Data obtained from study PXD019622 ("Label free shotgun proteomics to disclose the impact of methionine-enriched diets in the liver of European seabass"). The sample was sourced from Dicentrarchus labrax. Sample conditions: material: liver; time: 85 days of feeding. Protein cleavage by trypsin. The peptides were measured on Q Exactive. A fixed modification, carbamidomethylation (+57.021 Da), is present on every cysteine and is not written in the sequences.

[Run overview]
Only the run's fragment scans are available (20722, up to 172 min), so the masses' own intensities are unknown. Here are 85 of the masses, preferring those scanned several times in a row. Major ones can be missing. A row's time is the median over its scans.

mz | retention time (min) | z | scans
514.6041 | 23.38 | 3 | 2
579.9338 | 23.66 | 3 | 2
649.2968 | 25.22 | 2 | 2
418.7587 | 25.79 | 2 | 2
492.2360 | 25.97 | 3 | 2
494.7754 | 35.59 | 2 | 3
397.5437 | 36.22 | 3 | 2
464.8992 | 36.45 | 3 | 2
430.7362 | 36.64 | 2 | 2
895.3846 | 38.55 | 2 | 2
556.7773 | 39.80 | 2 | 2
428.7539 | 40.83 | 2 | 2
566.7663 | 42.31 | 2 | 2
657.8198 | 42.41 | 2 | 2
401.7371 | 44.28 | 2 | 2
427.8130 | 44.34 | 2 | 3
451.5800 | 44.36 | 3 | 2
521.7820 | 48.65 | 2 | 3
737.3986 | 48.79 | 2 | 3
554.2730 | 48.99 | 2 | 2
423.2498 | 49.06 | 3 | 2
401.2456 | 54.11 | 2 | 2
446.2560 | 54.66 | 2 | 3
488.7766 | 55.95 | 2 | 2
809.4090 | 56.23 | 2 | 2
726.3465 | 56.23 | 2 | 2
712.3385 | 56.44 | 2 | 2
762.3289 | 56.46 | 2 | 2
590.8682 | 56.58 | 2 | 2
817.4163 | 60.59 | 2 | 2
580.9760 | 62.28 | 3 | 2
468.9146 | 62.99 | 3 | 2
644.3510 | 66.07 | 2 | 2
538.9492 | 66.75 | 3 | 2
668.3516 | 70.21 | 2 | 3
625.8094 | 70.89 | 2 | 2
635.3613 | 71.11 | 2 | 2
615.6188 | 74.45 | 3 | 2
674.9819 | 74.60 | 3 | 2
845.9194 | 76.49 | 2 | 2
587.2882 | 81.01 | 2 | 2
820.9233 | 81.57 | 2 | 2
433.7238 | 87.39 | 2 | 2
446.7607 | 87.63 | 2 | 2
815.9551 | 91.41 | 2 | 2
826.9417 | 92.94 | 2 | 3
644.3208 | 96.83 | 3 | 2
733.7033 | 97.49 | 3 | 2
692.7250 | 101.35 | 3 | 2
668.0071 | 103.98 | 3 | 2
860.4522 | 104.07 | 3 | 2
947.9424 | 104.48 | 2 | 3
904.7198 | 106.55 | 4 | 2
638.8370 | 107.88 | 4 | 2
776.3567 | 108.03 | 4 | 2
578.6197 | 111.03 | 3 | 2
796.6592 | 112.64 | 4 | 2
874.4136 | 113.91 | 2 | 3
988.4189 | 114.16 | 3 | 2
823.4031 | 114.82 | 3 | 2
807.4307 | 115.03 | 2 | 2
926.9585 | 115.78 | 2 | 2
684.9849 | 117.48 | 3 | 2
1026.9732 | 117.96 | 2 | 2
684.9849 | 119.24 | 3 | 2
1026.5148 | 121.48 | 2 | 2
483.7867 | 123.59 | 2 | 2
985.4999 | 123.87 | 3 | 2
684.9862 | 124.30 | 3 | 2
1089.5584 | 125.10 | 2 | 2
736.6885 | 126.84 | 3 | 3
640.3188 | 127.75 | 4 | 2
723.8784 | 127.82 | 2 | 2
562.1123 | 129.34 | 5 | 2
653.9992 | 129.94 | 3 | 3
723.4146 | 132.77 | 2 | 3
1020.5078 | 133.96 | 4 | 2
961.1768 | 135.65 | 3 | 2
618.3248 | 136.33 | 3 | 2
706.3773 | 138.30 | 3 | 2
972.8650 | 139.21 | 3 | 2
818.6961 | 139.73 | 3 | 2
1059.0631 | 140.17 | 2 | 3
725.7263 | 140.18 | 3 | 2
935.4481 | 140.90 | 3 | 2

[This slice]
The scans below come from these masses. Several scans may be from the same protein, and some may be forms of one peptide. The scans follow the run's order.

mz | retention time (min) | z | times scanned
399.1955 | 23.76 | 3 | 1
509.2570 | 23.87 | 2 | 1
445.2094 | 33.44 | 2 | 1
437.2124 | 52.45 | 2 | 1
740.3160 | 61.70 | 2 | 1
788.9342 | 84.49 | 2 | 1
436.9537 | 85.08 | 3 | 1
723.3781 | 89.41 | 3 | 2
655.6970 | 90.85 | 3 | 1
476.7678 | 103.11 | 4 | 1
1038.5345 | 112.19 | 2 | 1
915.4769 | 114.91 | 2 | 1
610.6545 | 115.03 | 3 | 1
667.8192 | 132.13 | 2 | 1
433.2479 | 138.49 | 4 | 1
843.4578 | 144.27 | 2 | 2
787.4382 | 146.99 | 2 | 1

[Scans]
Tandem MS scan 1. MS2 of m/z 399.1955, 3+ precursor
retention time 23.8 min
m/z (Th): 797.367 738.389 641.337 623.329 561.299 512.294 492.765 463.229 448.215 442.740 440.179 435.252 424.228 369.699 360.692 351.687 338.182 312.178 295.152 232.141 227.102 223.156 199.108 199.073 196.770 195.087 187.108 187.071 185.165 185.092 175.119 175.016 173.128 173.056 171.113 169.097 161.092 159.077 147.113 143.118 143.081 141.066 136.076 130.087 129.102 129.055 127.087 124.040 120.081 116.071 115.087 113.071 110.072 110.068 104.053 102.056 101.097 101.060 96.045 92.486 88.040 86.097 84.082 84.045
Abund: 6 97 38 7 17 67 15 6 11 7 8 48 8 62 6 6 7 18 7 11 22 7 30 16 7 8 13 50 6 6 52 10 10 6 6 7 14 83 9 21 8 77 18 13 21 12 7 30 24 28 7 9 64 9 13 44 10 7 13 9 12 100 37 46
Sequence: GEGDVPESIHR
Reliability: 99%
Other candidates: nothing close
Protein: UDP-glucose 4-epimerase (zbtb8a, A0A8C4DCH4)
Ion assignments: 84.045 is immonium E-18, 86.097 is immonium L/I, 88.040 is immonium D, 102.056 is immonium E, 110.072 is immonium H, 159.077 is a2, 173.056 is GD internal, 175.119 is y1, 187.071 is b2, 199.108 is PE-28 internal, 227.102 is PE internal, 295.152 is y2-17, 312.178 is y2, 338.182 is SIH internal, 360.692 is y6-18^2+, 369.699 is y6^2+, 440.179 is b5-18, 512.294 is y4, 623.329 is y5-18, 641.337 is y5, 738.389 is y6

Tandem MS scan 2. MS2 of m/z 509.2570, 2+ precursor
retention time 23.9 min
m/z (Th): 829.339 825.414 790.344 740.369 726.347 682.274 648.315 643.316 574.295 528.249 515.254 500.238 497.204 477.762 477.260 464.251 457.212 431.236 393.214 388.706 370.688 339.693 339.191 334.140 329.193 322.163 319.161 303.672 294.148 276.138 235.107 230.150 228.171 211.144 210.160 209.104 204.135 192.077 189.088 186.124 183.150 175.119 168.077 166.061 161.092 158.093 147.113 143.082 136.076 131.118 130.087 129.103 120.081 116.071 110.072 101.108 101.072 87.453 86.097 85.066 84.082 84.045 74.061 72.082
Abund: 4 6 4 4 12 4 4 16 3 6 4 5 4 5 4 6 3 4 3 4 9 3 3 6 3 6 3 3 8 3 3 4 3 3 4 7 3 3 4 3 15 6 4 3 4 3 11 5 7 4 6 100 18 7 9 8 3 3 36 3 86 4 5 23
Sequence: KVFDAYM(+15.99)K
Reliability: 99%
Other candidates: nothing close
Protein: Annexin (anxa5b, A0A8C4I3G3)
Ion assignments: 72.082 is immonium V, 84.082 is immonium K-17, 101.108 is a1, 120.081 is immonium F, 129.103 is y1-18, 130.087 is y1-17, 136.076 is immonium Y, 147.113 is y1, 210.160 is b2-18, 211.144 is b2-17, 228.171 is b2, 230.150 is y2-64, 276.138 is y2-18, 294.148 is y2, 393.214 is y3-64, 457.212 is y3, 464.251 is y4-64, 477.260 is precursor-64^2+, 528.249 is y4, 726.347 is y6-64, 790.344 is y6, 825.414 is y7-64

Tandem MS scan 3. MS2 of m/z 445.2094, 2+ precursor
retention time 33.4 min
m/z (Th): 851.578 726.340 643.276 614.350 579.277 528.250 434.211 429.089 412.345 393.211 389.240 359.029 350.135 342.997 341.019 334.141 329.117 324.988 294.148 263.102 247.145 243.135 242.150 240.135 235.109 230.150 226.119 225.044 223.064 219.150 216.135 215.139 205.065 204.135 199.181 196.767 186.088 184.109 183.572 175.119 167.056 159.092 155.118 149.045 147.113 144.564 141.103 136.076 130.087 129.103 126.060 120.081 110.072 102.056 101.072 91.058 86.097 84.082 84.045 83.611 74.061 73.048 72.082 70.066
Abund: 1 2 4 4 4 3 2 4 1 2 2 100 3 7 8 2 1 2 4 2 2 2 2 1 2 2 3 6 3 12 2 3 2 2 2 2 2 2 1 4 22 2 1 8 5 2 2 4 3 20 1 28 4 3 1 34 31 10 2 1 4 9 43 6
Compared with scan 2, this peptide measures about 128.10 Da lighter. Recurring here: that scan's y1, y2 and y4.
Sequence: VFDAYM(+15.99)K
Reliability: 98%
Other candidates: nothing close
Protein: Annexin (anxa5b, A0A8C4I3G3)
Ion assignments: 72.082 is immonium V, 84.082 is immonium K-17, 120.081 is immonium F, 129.103 is y1-18, 130.087 is y1-17, 136.076 is immonium Y, 147.113 is y1, 219.150 is a2, 230.150 is y2-64, 247.145 is b2, 294.148 is y2, 334.141 is FDA internal, 350.135 is DAY internal, 393.211 is y3-64, 528.250 is y4, 579.277 is y5-64, 643.276 is y5

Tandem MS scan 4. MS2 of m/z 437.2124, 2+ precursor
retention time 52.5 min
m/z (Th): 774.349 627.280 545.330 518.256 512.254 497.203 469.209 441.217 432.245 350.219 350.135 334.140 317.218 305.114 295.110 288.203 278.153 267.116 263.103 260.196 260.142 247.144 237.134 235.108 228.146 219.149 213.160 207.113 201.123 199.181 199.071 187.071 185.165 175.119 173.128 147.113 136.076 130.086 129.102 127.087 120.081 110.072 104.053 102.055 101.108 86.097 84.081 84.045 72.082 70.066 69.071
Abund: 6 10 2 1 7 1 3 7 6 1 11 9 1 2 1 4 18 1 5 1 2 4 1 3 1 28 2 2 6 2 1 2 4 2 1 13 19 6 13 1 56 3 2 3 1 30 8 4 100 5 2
Against scan 3, this peptide measures about 15.99 Da lighter. Recurring here: scan 3's b2 and y1. Shifted by that mass: scan 3's y2 to 278.153, y4 to 512.254, y5 to 627.280.
Sequence: VFDAYMK
Reliability: 99%
Other candidates: nothing close
Protein: Annexin (anxa5b, A0A8C4I3G3)
Ion assignments: 72.082 is immonium V, 84.081 is immonium K-17, 101.108 is immonium K, 104.053 is immonium M, 120.081 is immonium F, 129.102 is y1-18, 130.086 is y1-17, 136.076 is immonium Y, 147.113 is y1, 187.071 is DA internal, 207.113 is AY-28 internal, 219.149 is a2, 235.108 is AY internal, 247.144 is b2, 260.142 is y2-18, 263.103 is FD internal, 267.116 is YM-28 internal, 278.153 is y2, 295.110 is YM internal, 334.140 is FDA internal, 350.135 is DAY internal, 441.217 is y3, 497.203 is FDAY internal, 512.254 is y4, 627.280 is y5, 774.349 is y6

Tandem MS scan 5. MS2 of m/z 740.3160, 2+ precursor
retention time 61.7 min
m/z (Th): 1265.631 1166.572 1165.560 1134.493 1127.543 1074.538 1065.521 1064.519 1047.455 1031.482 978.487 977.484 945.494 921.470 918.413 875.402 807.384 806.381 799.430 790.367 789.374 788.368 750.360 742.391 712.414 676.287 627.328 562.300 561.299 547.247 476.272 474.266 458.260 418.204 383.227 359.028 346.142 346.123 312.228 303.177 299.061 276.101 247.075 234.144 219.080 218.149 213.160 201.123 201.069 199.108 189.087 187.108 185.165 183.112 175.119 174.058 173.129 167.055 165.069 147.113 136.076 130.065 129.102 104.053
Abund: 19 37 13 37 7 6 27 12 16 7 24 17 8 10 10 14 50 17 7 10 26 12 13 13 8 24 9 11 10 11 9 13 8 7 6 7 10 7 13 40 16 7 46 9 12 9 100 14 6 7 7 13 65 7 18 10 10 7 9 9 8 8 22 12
Sequence: MDVSEELEEDQR
Reliability: 99%
Other candidates: nothing close
Protein: Translocation protein SEC63 homolog (sec63, A0A8C4DXC7)
Ion assignments: 104.053 is immonium M, 175.119 is y1, 219.080 is a2, 247.075 is b2, 303.177 is y2, 346.123 is SEE internal, 346.142 is b3, 418.204 is y3, 547.247 is y4, 676.287 is y5, 789.374 is y6, 918.413 is y7, 1047.455 is y8, 1134.493 is y9

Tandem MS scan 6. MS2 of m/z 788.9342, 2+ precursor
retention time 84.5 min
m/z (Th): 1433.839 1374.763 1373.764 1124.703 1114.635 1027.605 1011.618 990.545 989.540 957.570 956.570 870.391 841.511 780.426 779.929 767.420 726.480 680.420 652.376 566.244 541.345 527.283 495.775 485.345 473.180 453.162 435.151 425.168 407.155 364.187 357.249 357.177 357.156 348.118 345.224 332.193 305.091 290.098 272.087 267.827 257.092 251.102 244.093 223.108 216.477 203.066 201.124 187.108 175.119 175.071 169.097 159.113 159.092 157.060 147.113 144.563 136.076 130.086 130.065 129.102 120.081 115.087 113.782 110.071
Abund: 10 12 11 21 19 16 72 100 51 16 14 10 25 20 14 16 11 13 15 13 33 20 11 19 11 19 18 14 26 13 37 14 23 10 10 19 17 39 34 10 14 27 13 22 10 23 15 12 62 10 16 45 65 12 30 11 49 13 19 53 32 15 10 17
Sequence: SDSYLGLDQIKPLK
Reliability: 99%
Other candidates: nothing close
Protein: Translocation protein SEC63 homolog (sec63, A0A8C4DXC7)
Ion assignments: 129.102 is y1-18, 130.086 is y1-17, 136.076 is immonium Y, 147.113 is y1, 175.071 is a2, 203.066 is b2, 272.087 is b3-18, 290.098 is b3, 357.177 is LDQ internal, 357.249 is y3, 364.187 is SYL internal, 425.168 is a4, 435.151 is b4-18, 453.162 is b4, 485.345 is y4, 566.244 is b5, 726.480 is y6, 779.929 is precursor-18^2+, 780.426 is precursor-17^2+, 841.511 is y7, 1011.618 is y9, 1124.703 is y10

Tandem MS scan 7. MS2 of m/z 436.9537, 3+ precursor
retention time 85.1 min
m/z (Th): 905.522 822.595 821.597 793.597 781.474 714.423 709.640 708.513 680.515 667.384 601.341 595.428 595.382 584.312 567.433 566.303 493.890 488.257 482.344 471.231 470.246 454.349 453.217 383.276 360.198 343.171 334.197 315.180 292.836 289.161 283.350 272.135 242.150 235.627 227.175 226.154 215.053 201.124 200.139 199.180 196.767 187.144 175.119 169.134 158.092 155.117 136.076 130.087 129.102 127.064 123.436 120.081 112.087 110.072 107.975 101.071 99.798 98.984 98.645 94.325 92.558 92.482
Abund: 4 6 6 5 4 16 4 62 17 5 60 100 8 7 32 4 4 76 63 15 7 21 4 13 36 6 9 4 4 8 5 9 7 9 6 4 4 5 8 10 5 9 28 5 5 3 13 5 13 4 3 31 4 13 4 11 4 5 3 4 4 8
Sequence: RLLVILLQANR
Reliability: 99%
Other candidates: nothing close
Protein: Annexin (anxa5b, A0A8C4I3G3)
Ion assignments: 101.071 is immonium Q, 112.087 is immonium R-17, 158.092 is y1-17, 175.119 is y1, 199.180 is LL-28 internal, 227.175 is LL internal, 242.150 is LQ internal, 272.135 is y2-17, 289.161 is y2, 343.171 is y3-17, 360.198 is y3, 383.276 is b3, 454.349 is a4, 470.246 is y4-18, 471.231 is y4-17, 482.344 is b4, 488.257 is y4, 567.433 is a5, 584.312 is y5-17, 595.428 is b5, 601.341 is y5, 680.515 is a6, 708.513 is b6, 714.423 is y6, 793.597 is a7, 821.597 is b7, 822.595 is b7 M+1

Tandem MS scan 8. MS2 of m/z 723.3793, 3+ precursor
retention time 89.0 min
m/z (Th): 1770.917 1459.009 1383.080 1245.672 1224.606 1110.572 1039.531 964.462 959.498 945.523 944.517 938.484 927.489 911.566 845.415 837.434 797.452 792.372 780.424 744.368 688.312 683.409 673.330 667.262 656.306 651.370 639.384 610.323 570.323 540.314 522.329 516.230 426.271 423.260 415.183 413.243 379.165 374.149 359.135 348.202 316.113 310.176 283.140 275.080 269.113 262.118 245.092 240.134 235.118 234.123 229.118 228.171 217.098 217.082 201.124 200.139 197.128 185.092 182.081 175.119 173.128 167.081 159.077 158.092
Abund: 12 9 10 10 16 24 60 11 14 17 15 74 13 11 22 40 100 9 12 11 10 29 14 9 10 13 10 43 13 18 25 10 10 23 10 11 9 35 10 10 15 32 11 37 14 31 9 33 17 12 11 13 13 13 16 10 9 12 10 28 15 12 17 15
Sequence: GTVKPSLNFNATTDAEVLYK
Reliability: 99%
Other candidates: nothing close
Protein: Annexin (anxa5b, A0A8C4I3G3)
Ion assignments: 159.077 is b2, 167.081 is PS-18 internal, 173.128 is TV-28 internal, 185.092 is PS internal, 201.124 is TV internal, 217.082 is TD internal, 228.171 is VK internal, 229.118 is EV internal, 234.123 is NF-28 internal, 240.134 is b3-18, 262.118 is NF internal, 310.176 is y2, 316.113 is DAE internal, 413.243 is AEVL internal, 415.183 is DAEV internal, 423.260 is y3, 426.271 is TVKP internal, 522.329 is y4, 570.323 is b6, 651.370 is y5, 673.330 is PSLNFN internal, 683.409 is b7, 780.424 is b8-17, 797.452 is b8, 837.434 is y7, 927.489 is b9-17, 938.484 is y8, 944.517 is b9, 945.523 is b9 M+1, 1039.531 is y9, 1110.572 is y10, 1224.606 is y11

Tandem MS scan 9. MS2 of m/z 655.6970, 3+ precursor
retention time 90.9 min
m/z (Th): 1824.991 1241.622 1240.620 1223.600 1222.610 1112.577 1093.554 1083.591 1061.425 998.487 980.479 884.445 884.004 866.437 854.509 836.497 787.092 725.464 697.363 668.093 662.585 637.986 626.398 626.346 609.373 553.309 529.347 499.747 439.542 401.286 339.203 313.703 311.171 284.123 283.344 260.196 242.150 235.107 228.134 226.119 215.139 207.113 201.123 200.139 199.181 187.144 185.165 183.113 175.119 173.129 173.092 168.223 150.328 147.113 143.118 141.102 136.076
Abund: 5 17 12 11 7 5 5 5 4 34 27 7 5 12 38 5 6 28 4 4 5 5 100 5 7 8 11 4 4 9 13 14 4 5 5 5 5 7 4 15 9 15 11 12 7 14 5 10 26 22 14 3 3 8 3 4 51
Sequence: EATIRPTDNIEVPQLIR
Reliability: 99%
Other candidates: nothing close
Protein: Translocation protein SEC63 homolog (sec63, A0A8C4DXC7)
Ion assignments: 173.092 is a2, 175.119 is y1, 187.144 is TI-28 internal, 200.139 is NI-28 internal, 215.139 is TI internal, 226.119 is PQ internal, 228.134 is NI internal, 242.150 is QL internal, 284.123 is b3-18, 313.703 is y5^2+, 339.203 is PQL internal, 401.286 is y3, 499.747 is b9^2+, 529.347 is y4, 553.309 is b5-18, 609.373 is y5-17, 626.398 is y5, 725.464 is y6, 836.497 is y7-18, 854.509 is y7, 866.437 is b8-18, 884.445 is b8, 980.479 is b9-18, 998.487 is b9, 1093.554 is b10-18, 1222.610 is b11-18, 1223.600 is b11-17, 1240.620 is b11, 1241.622 is b11 M+1

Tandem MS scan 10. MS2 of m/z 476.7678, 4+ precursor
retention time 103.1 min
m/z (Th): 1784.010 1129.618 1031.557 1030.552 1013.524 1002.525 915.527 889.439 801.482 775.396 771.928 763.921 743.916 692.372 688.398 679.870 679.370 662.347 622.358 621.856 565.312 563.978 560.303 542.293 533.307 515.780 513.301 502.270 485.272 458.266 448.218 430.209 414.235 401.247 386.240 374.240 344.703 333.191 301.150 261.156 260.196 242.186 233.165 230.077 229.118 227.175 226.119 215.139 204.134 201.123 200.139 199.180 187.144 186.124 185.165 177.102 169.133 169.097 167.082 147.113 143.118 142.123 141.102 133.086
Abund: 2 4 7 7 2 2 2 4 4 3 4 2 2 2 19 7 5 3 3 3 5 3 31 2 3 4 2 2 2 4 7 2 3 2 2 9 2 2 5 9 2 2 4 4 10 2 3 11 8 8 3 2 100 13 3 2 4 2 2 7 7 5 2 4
Sequence: TLFGKDLVDNLKGELGGK
Reliability: 99%
Other candidates: nothing close
Protein: Annexin (anxa5b, A0A8C4I3G3)
Ion assignments: 147.113 is y1, 186.124 is y2-18, 187.144 is a2, 201.123 is DL-28 internal, 204.134 is y2, 215.139 is b2, 229.118 is DL internal, 230.077 is DN internal, 242.186 is LK internal, 261.156 is y3, 301.150 is GKD internal, 333.191 is FGK internal, 344.703 is y7^2+, 374.240 is y4, 401.247 is y8^2+, 414.235 is GKDL internal, 448.218 is FGKD internal, 458.266 is y9^2+, 485.272 is y5-18, 515.780 is y10^2+, 542.293 is y6-18, 560.303 is y6, 563.978 is y16^3+, 565.312 is y11^2+, 621.856 is y12^2+, 622.358 is y12^2+ M+1, 662.347 is b6, 679.370 is y13^2+, 679.870 is y13^2+ M+1, 688.398 is y7, 771.928 is y15^2+, 801.482 is y8, 915.527 is y9, 1013.524 is y10-17, 1030.552 is y10, 1031.557 is y10 M+1, 1129.618 is y11

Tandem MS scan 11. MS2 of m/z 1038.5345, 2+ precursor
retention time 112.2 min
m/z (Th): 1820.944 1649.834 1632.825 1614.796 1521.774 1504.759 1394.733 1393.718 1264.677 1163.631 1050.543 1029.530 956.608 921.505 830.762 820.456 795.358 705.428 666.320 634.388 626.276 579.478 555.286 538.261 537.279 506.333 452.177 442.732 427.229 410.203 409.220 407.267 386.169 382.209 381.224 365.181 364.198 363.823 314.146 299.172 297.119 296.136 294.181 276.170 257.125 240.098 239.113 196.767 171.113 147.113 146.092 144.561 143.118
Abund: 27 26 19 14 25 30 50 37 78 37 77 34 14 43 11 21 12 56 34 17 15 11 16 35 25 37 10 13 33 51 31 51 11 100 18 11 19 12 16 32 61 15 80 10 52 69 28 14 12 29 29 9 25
Sequence: QQGIQQETIETDAQVLFK
Reliability: 99%
Other candidates: nothing close
Protein: Annexin (anxa5b, A0A8C4I3G3)
Ion assignments: 143.118 is GI-28 internal, 147.113 is y1, 171.113 is GI internal, 239.113 is b2-18, 240.098 is b2-17, 257.125 is b2, 276.170 is y2-18, 294.181 is y2, 296.136 is b3-18, 297.119 is b3-17, 299.172 is QGI internal, 314.146 is b3, 386.169 is QQE internal, 407.267 is y3, 409.220 is b4-18, 410.203 is b4-17, 427.229 is b4, 506.333 is y4, 537.279 is b5-18, 538.261 is b5-17, 555.286 is b5, 634.388 is y5, 666.320 is b6-17, 705.428 is y6, 795.358 is b7-17, 820.456 is y7, 921.505 is y8, 1029.530 is precursor-18^2+, 1050.543 is y9, 1163.631 is y10, 1264.677 is y11, 1393.718 is y12, 1394.733 is y12 M+1, 1504.759 is y13-17, 1521.774 is y13, 1649.834 is y14

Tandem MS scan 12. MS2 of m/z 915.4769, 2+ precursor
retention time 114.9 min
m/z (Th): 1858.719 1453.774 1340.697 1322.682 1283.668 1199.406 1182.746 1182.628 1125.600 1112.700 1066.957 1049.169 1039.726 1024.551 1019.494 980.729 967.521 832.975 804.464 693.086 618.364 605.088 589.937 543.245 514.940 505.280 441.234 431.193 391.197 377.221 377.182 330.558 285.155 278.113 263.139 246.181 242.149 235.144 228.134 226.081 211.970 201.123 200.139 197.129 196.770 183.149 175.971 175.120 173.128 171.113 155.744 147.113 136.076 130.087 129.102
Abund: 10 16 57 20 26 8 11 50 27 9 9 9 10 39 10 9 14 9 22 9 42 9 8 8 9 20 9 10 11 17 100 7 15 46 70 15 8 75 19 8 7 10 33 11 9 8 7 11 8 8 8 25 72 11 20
Sequence: VYNLGTGTGYSVLQMVK
Reliability: 99%
Other candidates: nothing close
Protein: UDP-glucose 4-epimerase (zbtb8a, A0A8C4DCH4)
Ion assignments: 129.102 is y1-18, 130.087 is y1-17, 136.076 is immonium Y, 147.113 is y1, 171.113 is LG internal, 200.139 is NL-28 internal, 228.134 is NL internal, 235.144 is a2, 242.149 is LQ internal, 246.181 is y2, 263.139 is b2, 278.113 is YN internal, 285.155 is NLG internal, 377.182 is b3, 377.221 is y3, 391.197 is YNL internal, 505.280 is y4, 618.364 is y5, 804.464 is y7, 967.521 is y8, 1024.551 is y9, 1125.600 is y10, 1182.628 is y11, 1283.668 is y12, 1322.682 is y13-18, 1340.697 is y13, 1453.774 is y14

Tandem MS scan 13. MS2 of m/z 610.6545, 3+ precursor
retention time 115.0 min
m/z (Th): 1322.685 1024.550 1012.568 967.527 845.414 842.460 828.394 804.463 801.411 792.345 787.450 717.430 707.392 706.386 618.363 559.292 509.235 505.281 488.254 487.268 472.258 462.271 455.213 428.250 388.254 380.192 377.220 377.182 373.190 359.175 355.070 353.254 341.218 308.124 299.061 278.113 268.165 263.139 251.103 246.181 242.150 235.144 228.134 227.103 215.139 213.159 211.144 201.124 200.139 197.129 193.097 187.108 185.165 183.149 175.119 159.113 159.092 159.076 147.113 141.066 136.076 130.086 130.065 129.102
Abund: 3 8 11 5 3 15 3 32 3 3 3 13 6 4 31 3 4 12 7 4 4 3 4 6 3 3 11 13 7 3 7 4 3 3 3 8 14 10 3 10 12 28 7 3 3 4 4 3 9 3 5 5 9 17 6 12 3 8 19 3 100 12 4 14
The same neutral mass as scan 12, in a different charge state and at about the same time. Recurring here: scan 12's y1, y2, y3, y4, y5, y7, y8 and y9.
Sequence: VYNLGTGTGYSVLQMVK
Reliability: 99%
Other candidates: nothing close
Protein: UDP-glucose 4-epimerase (zbtb8a, A0A8C4DCH4)
Ion assignments: 129.102 is y1-18, 130.086 is y1-17, 136.076 is immonium Y, 141.066 is GT-18 internal, 147.113 is y1, 159.076 is GT internal, 159.113 is SV-28 internal, 185.165 is VL-28 internal, 187.108 is SV internal, 200.139 is NL-28 internal, 213.159 is VL internal, 228.134 is NL internal, 235.144 is a2, 242.150 is LQ internal, 246.181 is y2, 251.103 is YS internal, 263.139 is b2, 278.113 is YN internal, 308.124 is GYS internal, 341.218 is VLQ internal, 359.175 is b3-18, 373.190 is LQM internal, 377.182 is b3, 377.220 is y3, 428.250 is SVLQ internal, 472.258 is b4-18, 487.268 is y4-18, 488.254 is y4-17, 505.281 is y4, 618.363 is y5, 717.430 is y6, 804.463 is y7, 845.414 is b9-18, 967.527 is y8, 1024.550 is y9, 1322.685 is y13-18

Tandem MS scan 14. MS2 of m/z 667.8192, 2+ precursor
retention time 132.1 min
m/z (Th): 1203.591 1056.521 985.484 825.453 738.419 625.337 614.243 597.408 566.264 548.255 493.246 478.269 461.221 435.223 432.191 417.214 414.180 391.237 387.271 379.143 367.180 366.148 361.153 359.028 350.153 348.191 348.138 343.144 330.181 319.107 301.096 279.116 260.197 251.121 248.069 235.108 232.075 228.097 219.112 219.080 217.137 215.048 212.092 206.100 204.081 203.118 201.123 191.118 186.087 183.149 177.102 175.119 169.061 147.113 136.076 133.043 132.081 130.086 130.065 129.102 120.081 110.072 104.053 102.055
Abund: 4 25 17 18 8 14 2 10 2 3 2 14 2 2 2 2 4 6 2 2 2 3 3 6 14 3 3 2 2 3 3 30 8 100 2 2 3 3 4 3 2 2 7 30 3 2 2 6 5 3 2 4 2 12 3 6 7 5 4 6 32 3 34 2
Sequence: MFACSLFSMIK
Reliability: 99%
Other candidates: nothing close
Protein: Annexin (anxa5b, A0A8C4I3G3)
Ion assignments: 104.053 is immonium M, 120.081 is immonium F, 129.102 is y1-18, 130.086 is y1-17, 133.043 is immonium C(cam), 147.113 is y1, 191.118 is FA-28 internal, 201.123 is SL internal, 204.081 is AC-28 internal, 219.080 is SM internal, 219.112 is FA internal, 232.075 is AC internal, 235.108 is FS internal, 248.069 is CS internal, 251.121 is a2, 260.197 is y2, 279.116 is b2, 301.096 is ACS-18 internal, 319.107 is ACS internal, 330.181 is SLF-18 internal, 343.144 is CSL-18 internal, 348.138 is FSM-18 internal, 348.191 is SLF internal, 350.153 is b3, 361.153 is CSL internal, 366.148 is FSM internal, 379.143 is FAC internal, 391.237 is y3, 432.191 is ACSL internal, 435.223 is SLFS internal, 478.269 is y4, 493.246 is y8^2+, 625.337 is y5, 738.419 is y6, 825.453 is y7, 985.484 is y8, 1056.521 is y9, 1203.591 is y10

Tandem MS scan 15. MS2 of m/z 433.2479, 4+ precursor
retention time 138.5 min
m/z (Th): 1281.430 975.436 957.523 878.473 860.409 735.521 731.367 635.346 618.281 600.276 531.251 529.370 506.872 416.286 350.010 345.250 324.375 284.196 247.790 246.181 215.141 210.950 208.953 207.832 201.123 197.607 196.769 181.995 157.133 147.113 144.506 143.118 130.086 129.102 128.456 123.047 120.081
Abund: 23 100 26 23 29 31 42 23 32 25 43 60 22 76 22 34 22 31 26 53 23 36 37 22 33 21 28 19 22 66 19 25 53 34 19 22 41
Sequence: RETSGSLEDLLLAVVK
Reliability: 99%
Other candidates: nothing close
Protein: Annexin (anxa5b, A0A8C4I3G3)
Ion assignments: 129.102 is y1-18, 130.086 is y1-17, 147.113 is y1, 201.123 is SL internal, 246.181 is y2, 284.196 is LAV internal, 345.250 is y3, 416.286 is y4, 529.370 is y5, 531.251 is b5, 600.276 is b6-18, 618.281 is b6, 731.367 is b7, 860.409 is b8, 975.436 is b9

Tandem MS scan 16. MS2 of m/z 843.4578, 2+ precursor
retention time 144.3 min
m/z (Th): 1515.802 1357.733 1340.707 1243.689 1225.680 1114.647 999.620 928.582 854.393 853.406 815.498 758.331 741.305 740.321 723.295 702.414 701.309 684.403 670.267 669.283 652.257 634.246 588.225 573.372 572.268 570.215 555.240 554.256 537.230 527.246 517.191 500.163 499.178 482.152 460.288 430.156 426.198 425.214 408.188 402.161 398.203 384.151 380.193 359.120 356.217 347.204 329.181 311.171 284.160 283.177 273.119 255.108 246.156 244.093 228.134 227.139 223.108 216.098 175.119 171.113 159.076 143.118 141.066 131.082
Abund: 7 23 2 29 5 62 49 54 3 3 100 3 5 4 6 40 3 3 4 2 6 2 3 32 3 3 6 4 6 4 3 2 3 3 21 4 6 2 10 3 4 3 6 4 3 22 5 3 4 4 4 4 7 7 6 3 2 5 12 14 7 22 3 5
Sequence: GLGTNEDAILELLTAR
Reliability: 99%
Other candidates: nothing close
Protein: Annexin (anxa5b, A0A8C4I3G3)
Ion assignments: 131.082 is GT-28 internal, 141.066 is GT-18 internal, 143.118 is a2, 159.076 is GT internal, 171.113 is b2, 175.119 is y1, 216.098 is TN internal, 228.134 is b3, 244.093 is NE internal, 246.156 is y2, 255.108 is GTN-18 internal, 273.119 is GTN internal, 311.171 is b4-18, 329.181 is b4, 347.204 is y3, 356.217 is ILE internal, 359.120 is NED internal, 402.161 is GTNE internal, 425.214 is b5-18, 426.198 is b5-17, 430.156 is NEDA internal, 460.288 is y4, 554.256 is b6-18, 555.240 is b6-17, 572.268 is b6, 573.372 is y5, 669.283 is b7-18, 670.267 is b7-17, 684.403 is y6-18, 702.414 is y6, 740.321 is b8-18, 741.305 is b8-17, 758.331 is b8, 815.498 is y7, 853.406 is b9-18, 854.393 is b9-17, 928.582 is y8, 999.620 is y9, 1114.647 is y10, 1225.680 is y11-18, 1243.689 is y11, 1340.707 is y12-17, 1357.733 is y12, 1515.802 is y14

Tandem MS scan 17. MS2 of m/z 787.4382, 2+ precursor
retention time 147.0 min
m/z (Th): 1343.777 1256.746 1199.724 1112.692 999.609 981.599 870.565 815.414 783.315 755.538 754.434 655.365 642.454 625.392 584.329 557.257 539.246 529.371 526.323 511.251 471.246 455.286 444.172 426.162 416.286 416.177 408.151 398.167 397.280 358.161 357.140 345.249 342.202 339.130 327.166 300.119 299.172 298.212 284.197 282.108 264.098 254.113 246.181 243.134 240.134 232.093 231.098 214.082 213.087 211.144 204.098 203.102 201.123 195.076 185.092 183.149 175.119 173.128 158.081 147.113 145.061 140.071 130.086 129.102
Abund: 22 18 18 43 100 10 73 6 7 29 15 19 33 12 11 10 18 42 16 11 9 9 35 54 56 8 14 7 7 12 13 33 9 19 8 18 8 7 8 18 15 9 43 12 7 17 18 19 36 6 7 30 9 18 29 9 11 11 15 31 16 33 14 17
Relative to scan 15, the neutral mass is about 156.10 Da lighter. Recurring here: scan 15's y1, y2, y3, y4 and y5.
Sequence: ETSGSLEDLLLAVVK
Reliability: 99%
Other candidates: nothing close
Protein: Annexin (anxa5b, A0A8C4I3G3)
Ion assignments: 129.102 is y1-18, 130.086 is y1-17, 145.061 is SG internal, 147.113 is y1, 173.128 is SL-28 internal, 201.123 is SL internal, 203.102 is a2, 213.087 is b2-18, 214.082 is SGS-18 internal, 231.098 is b2, 232.093 is SGS internal, 243.134 is LE internal, 246.181 is y2, 284.197 is LAV internal, 298.212 is LLA internal, 300.119 is b3-18, 342.202 is DLL internal, 345.249 is y3, 357.140 is b4-18, 358.161 is LED internal, 397.280 is LLAV internal, 416.286 is y4, 444.172 is b5-18, 455.286 is DLLL internal, 471.246 is LEDL internal, 529.371 is y5, 557.257 is b6-18, 642.454 is y6, 755.538 is y7, 870.565 is y8, 981.599 is y9-18, 999.609 is y9, 1112.692 is y10, 1199.724 is y11, 1256.746 is y12, 1343.777 is y13

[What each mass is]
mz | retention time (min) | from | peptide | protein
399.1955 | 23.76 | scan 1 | GEGDVPESIHR | zbtb8a
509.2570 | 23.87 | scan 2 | KVFDAYM(+15.99)K | anxa5b
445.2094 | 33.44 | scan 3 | VFDAYM(+15.99)K | anxa5b
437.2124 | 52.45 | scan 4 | VFDAYMK | anxa5b
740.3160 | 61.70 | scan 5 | MDVSEELEEDQR | sec63
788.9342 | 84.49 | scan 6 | SDSYLGLDQIKPLK | sec63
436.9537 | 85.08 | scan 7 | RLLVILLQANR | anxa5b
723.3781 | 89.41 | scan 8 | GTVKPSLNFNATTDAEVLYK | anxa5b
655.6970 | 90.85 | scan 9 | EATIRPTDNIEVPQLIR | sec63
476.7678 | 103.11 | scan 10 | TLFGKDLVDNLKGELGGK | anxa5b
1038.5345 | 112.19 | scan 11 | QQGIQQETIETDAQVLFK | anxa5b
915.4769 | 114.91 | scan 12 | VYNLGTGTGYSVLQMVK | zbtb8a
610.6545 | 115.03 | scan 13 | VYNLGTGTGYSVLQMVK | zbtb8a
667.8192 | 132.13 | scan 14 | MFACSLFSMIK | anxa5b
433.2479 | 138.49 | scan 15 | RETSGSLEDLLLAVVK | anxa5b
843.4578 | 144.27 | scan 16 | GLGTNEDAILELLTAR | anxa5b
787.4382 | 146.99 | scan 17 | ETSGSLEDLLLAVVK | anxa5b

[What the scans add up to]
- Scans 1, 12 and 13: 2 peptides of UDP-glucose 4-epimerase (zbtb8a, A0A8C4DCH4). These scans cover residues 49-59 and 274-290 of its 358 residues.
- Scans 2, 3, 4, 7, 8, 10, 11, 14, 15, 16 and 17: 10 peptides of Annexin (anxa5b, A0A8C4I3G3). These scans cover residues 5-24, 28-43, 57-74, 149-177, 204-211, 223-238 and 287-297 of its 317 residues.
- Scans 5, 6 and 9: 3 peptides of Translocation protein SEC63 homolog (sec63, A0A8C4DXC7). These scans cover residues 263-279, 312-323 and 688-701 of its 761 residues.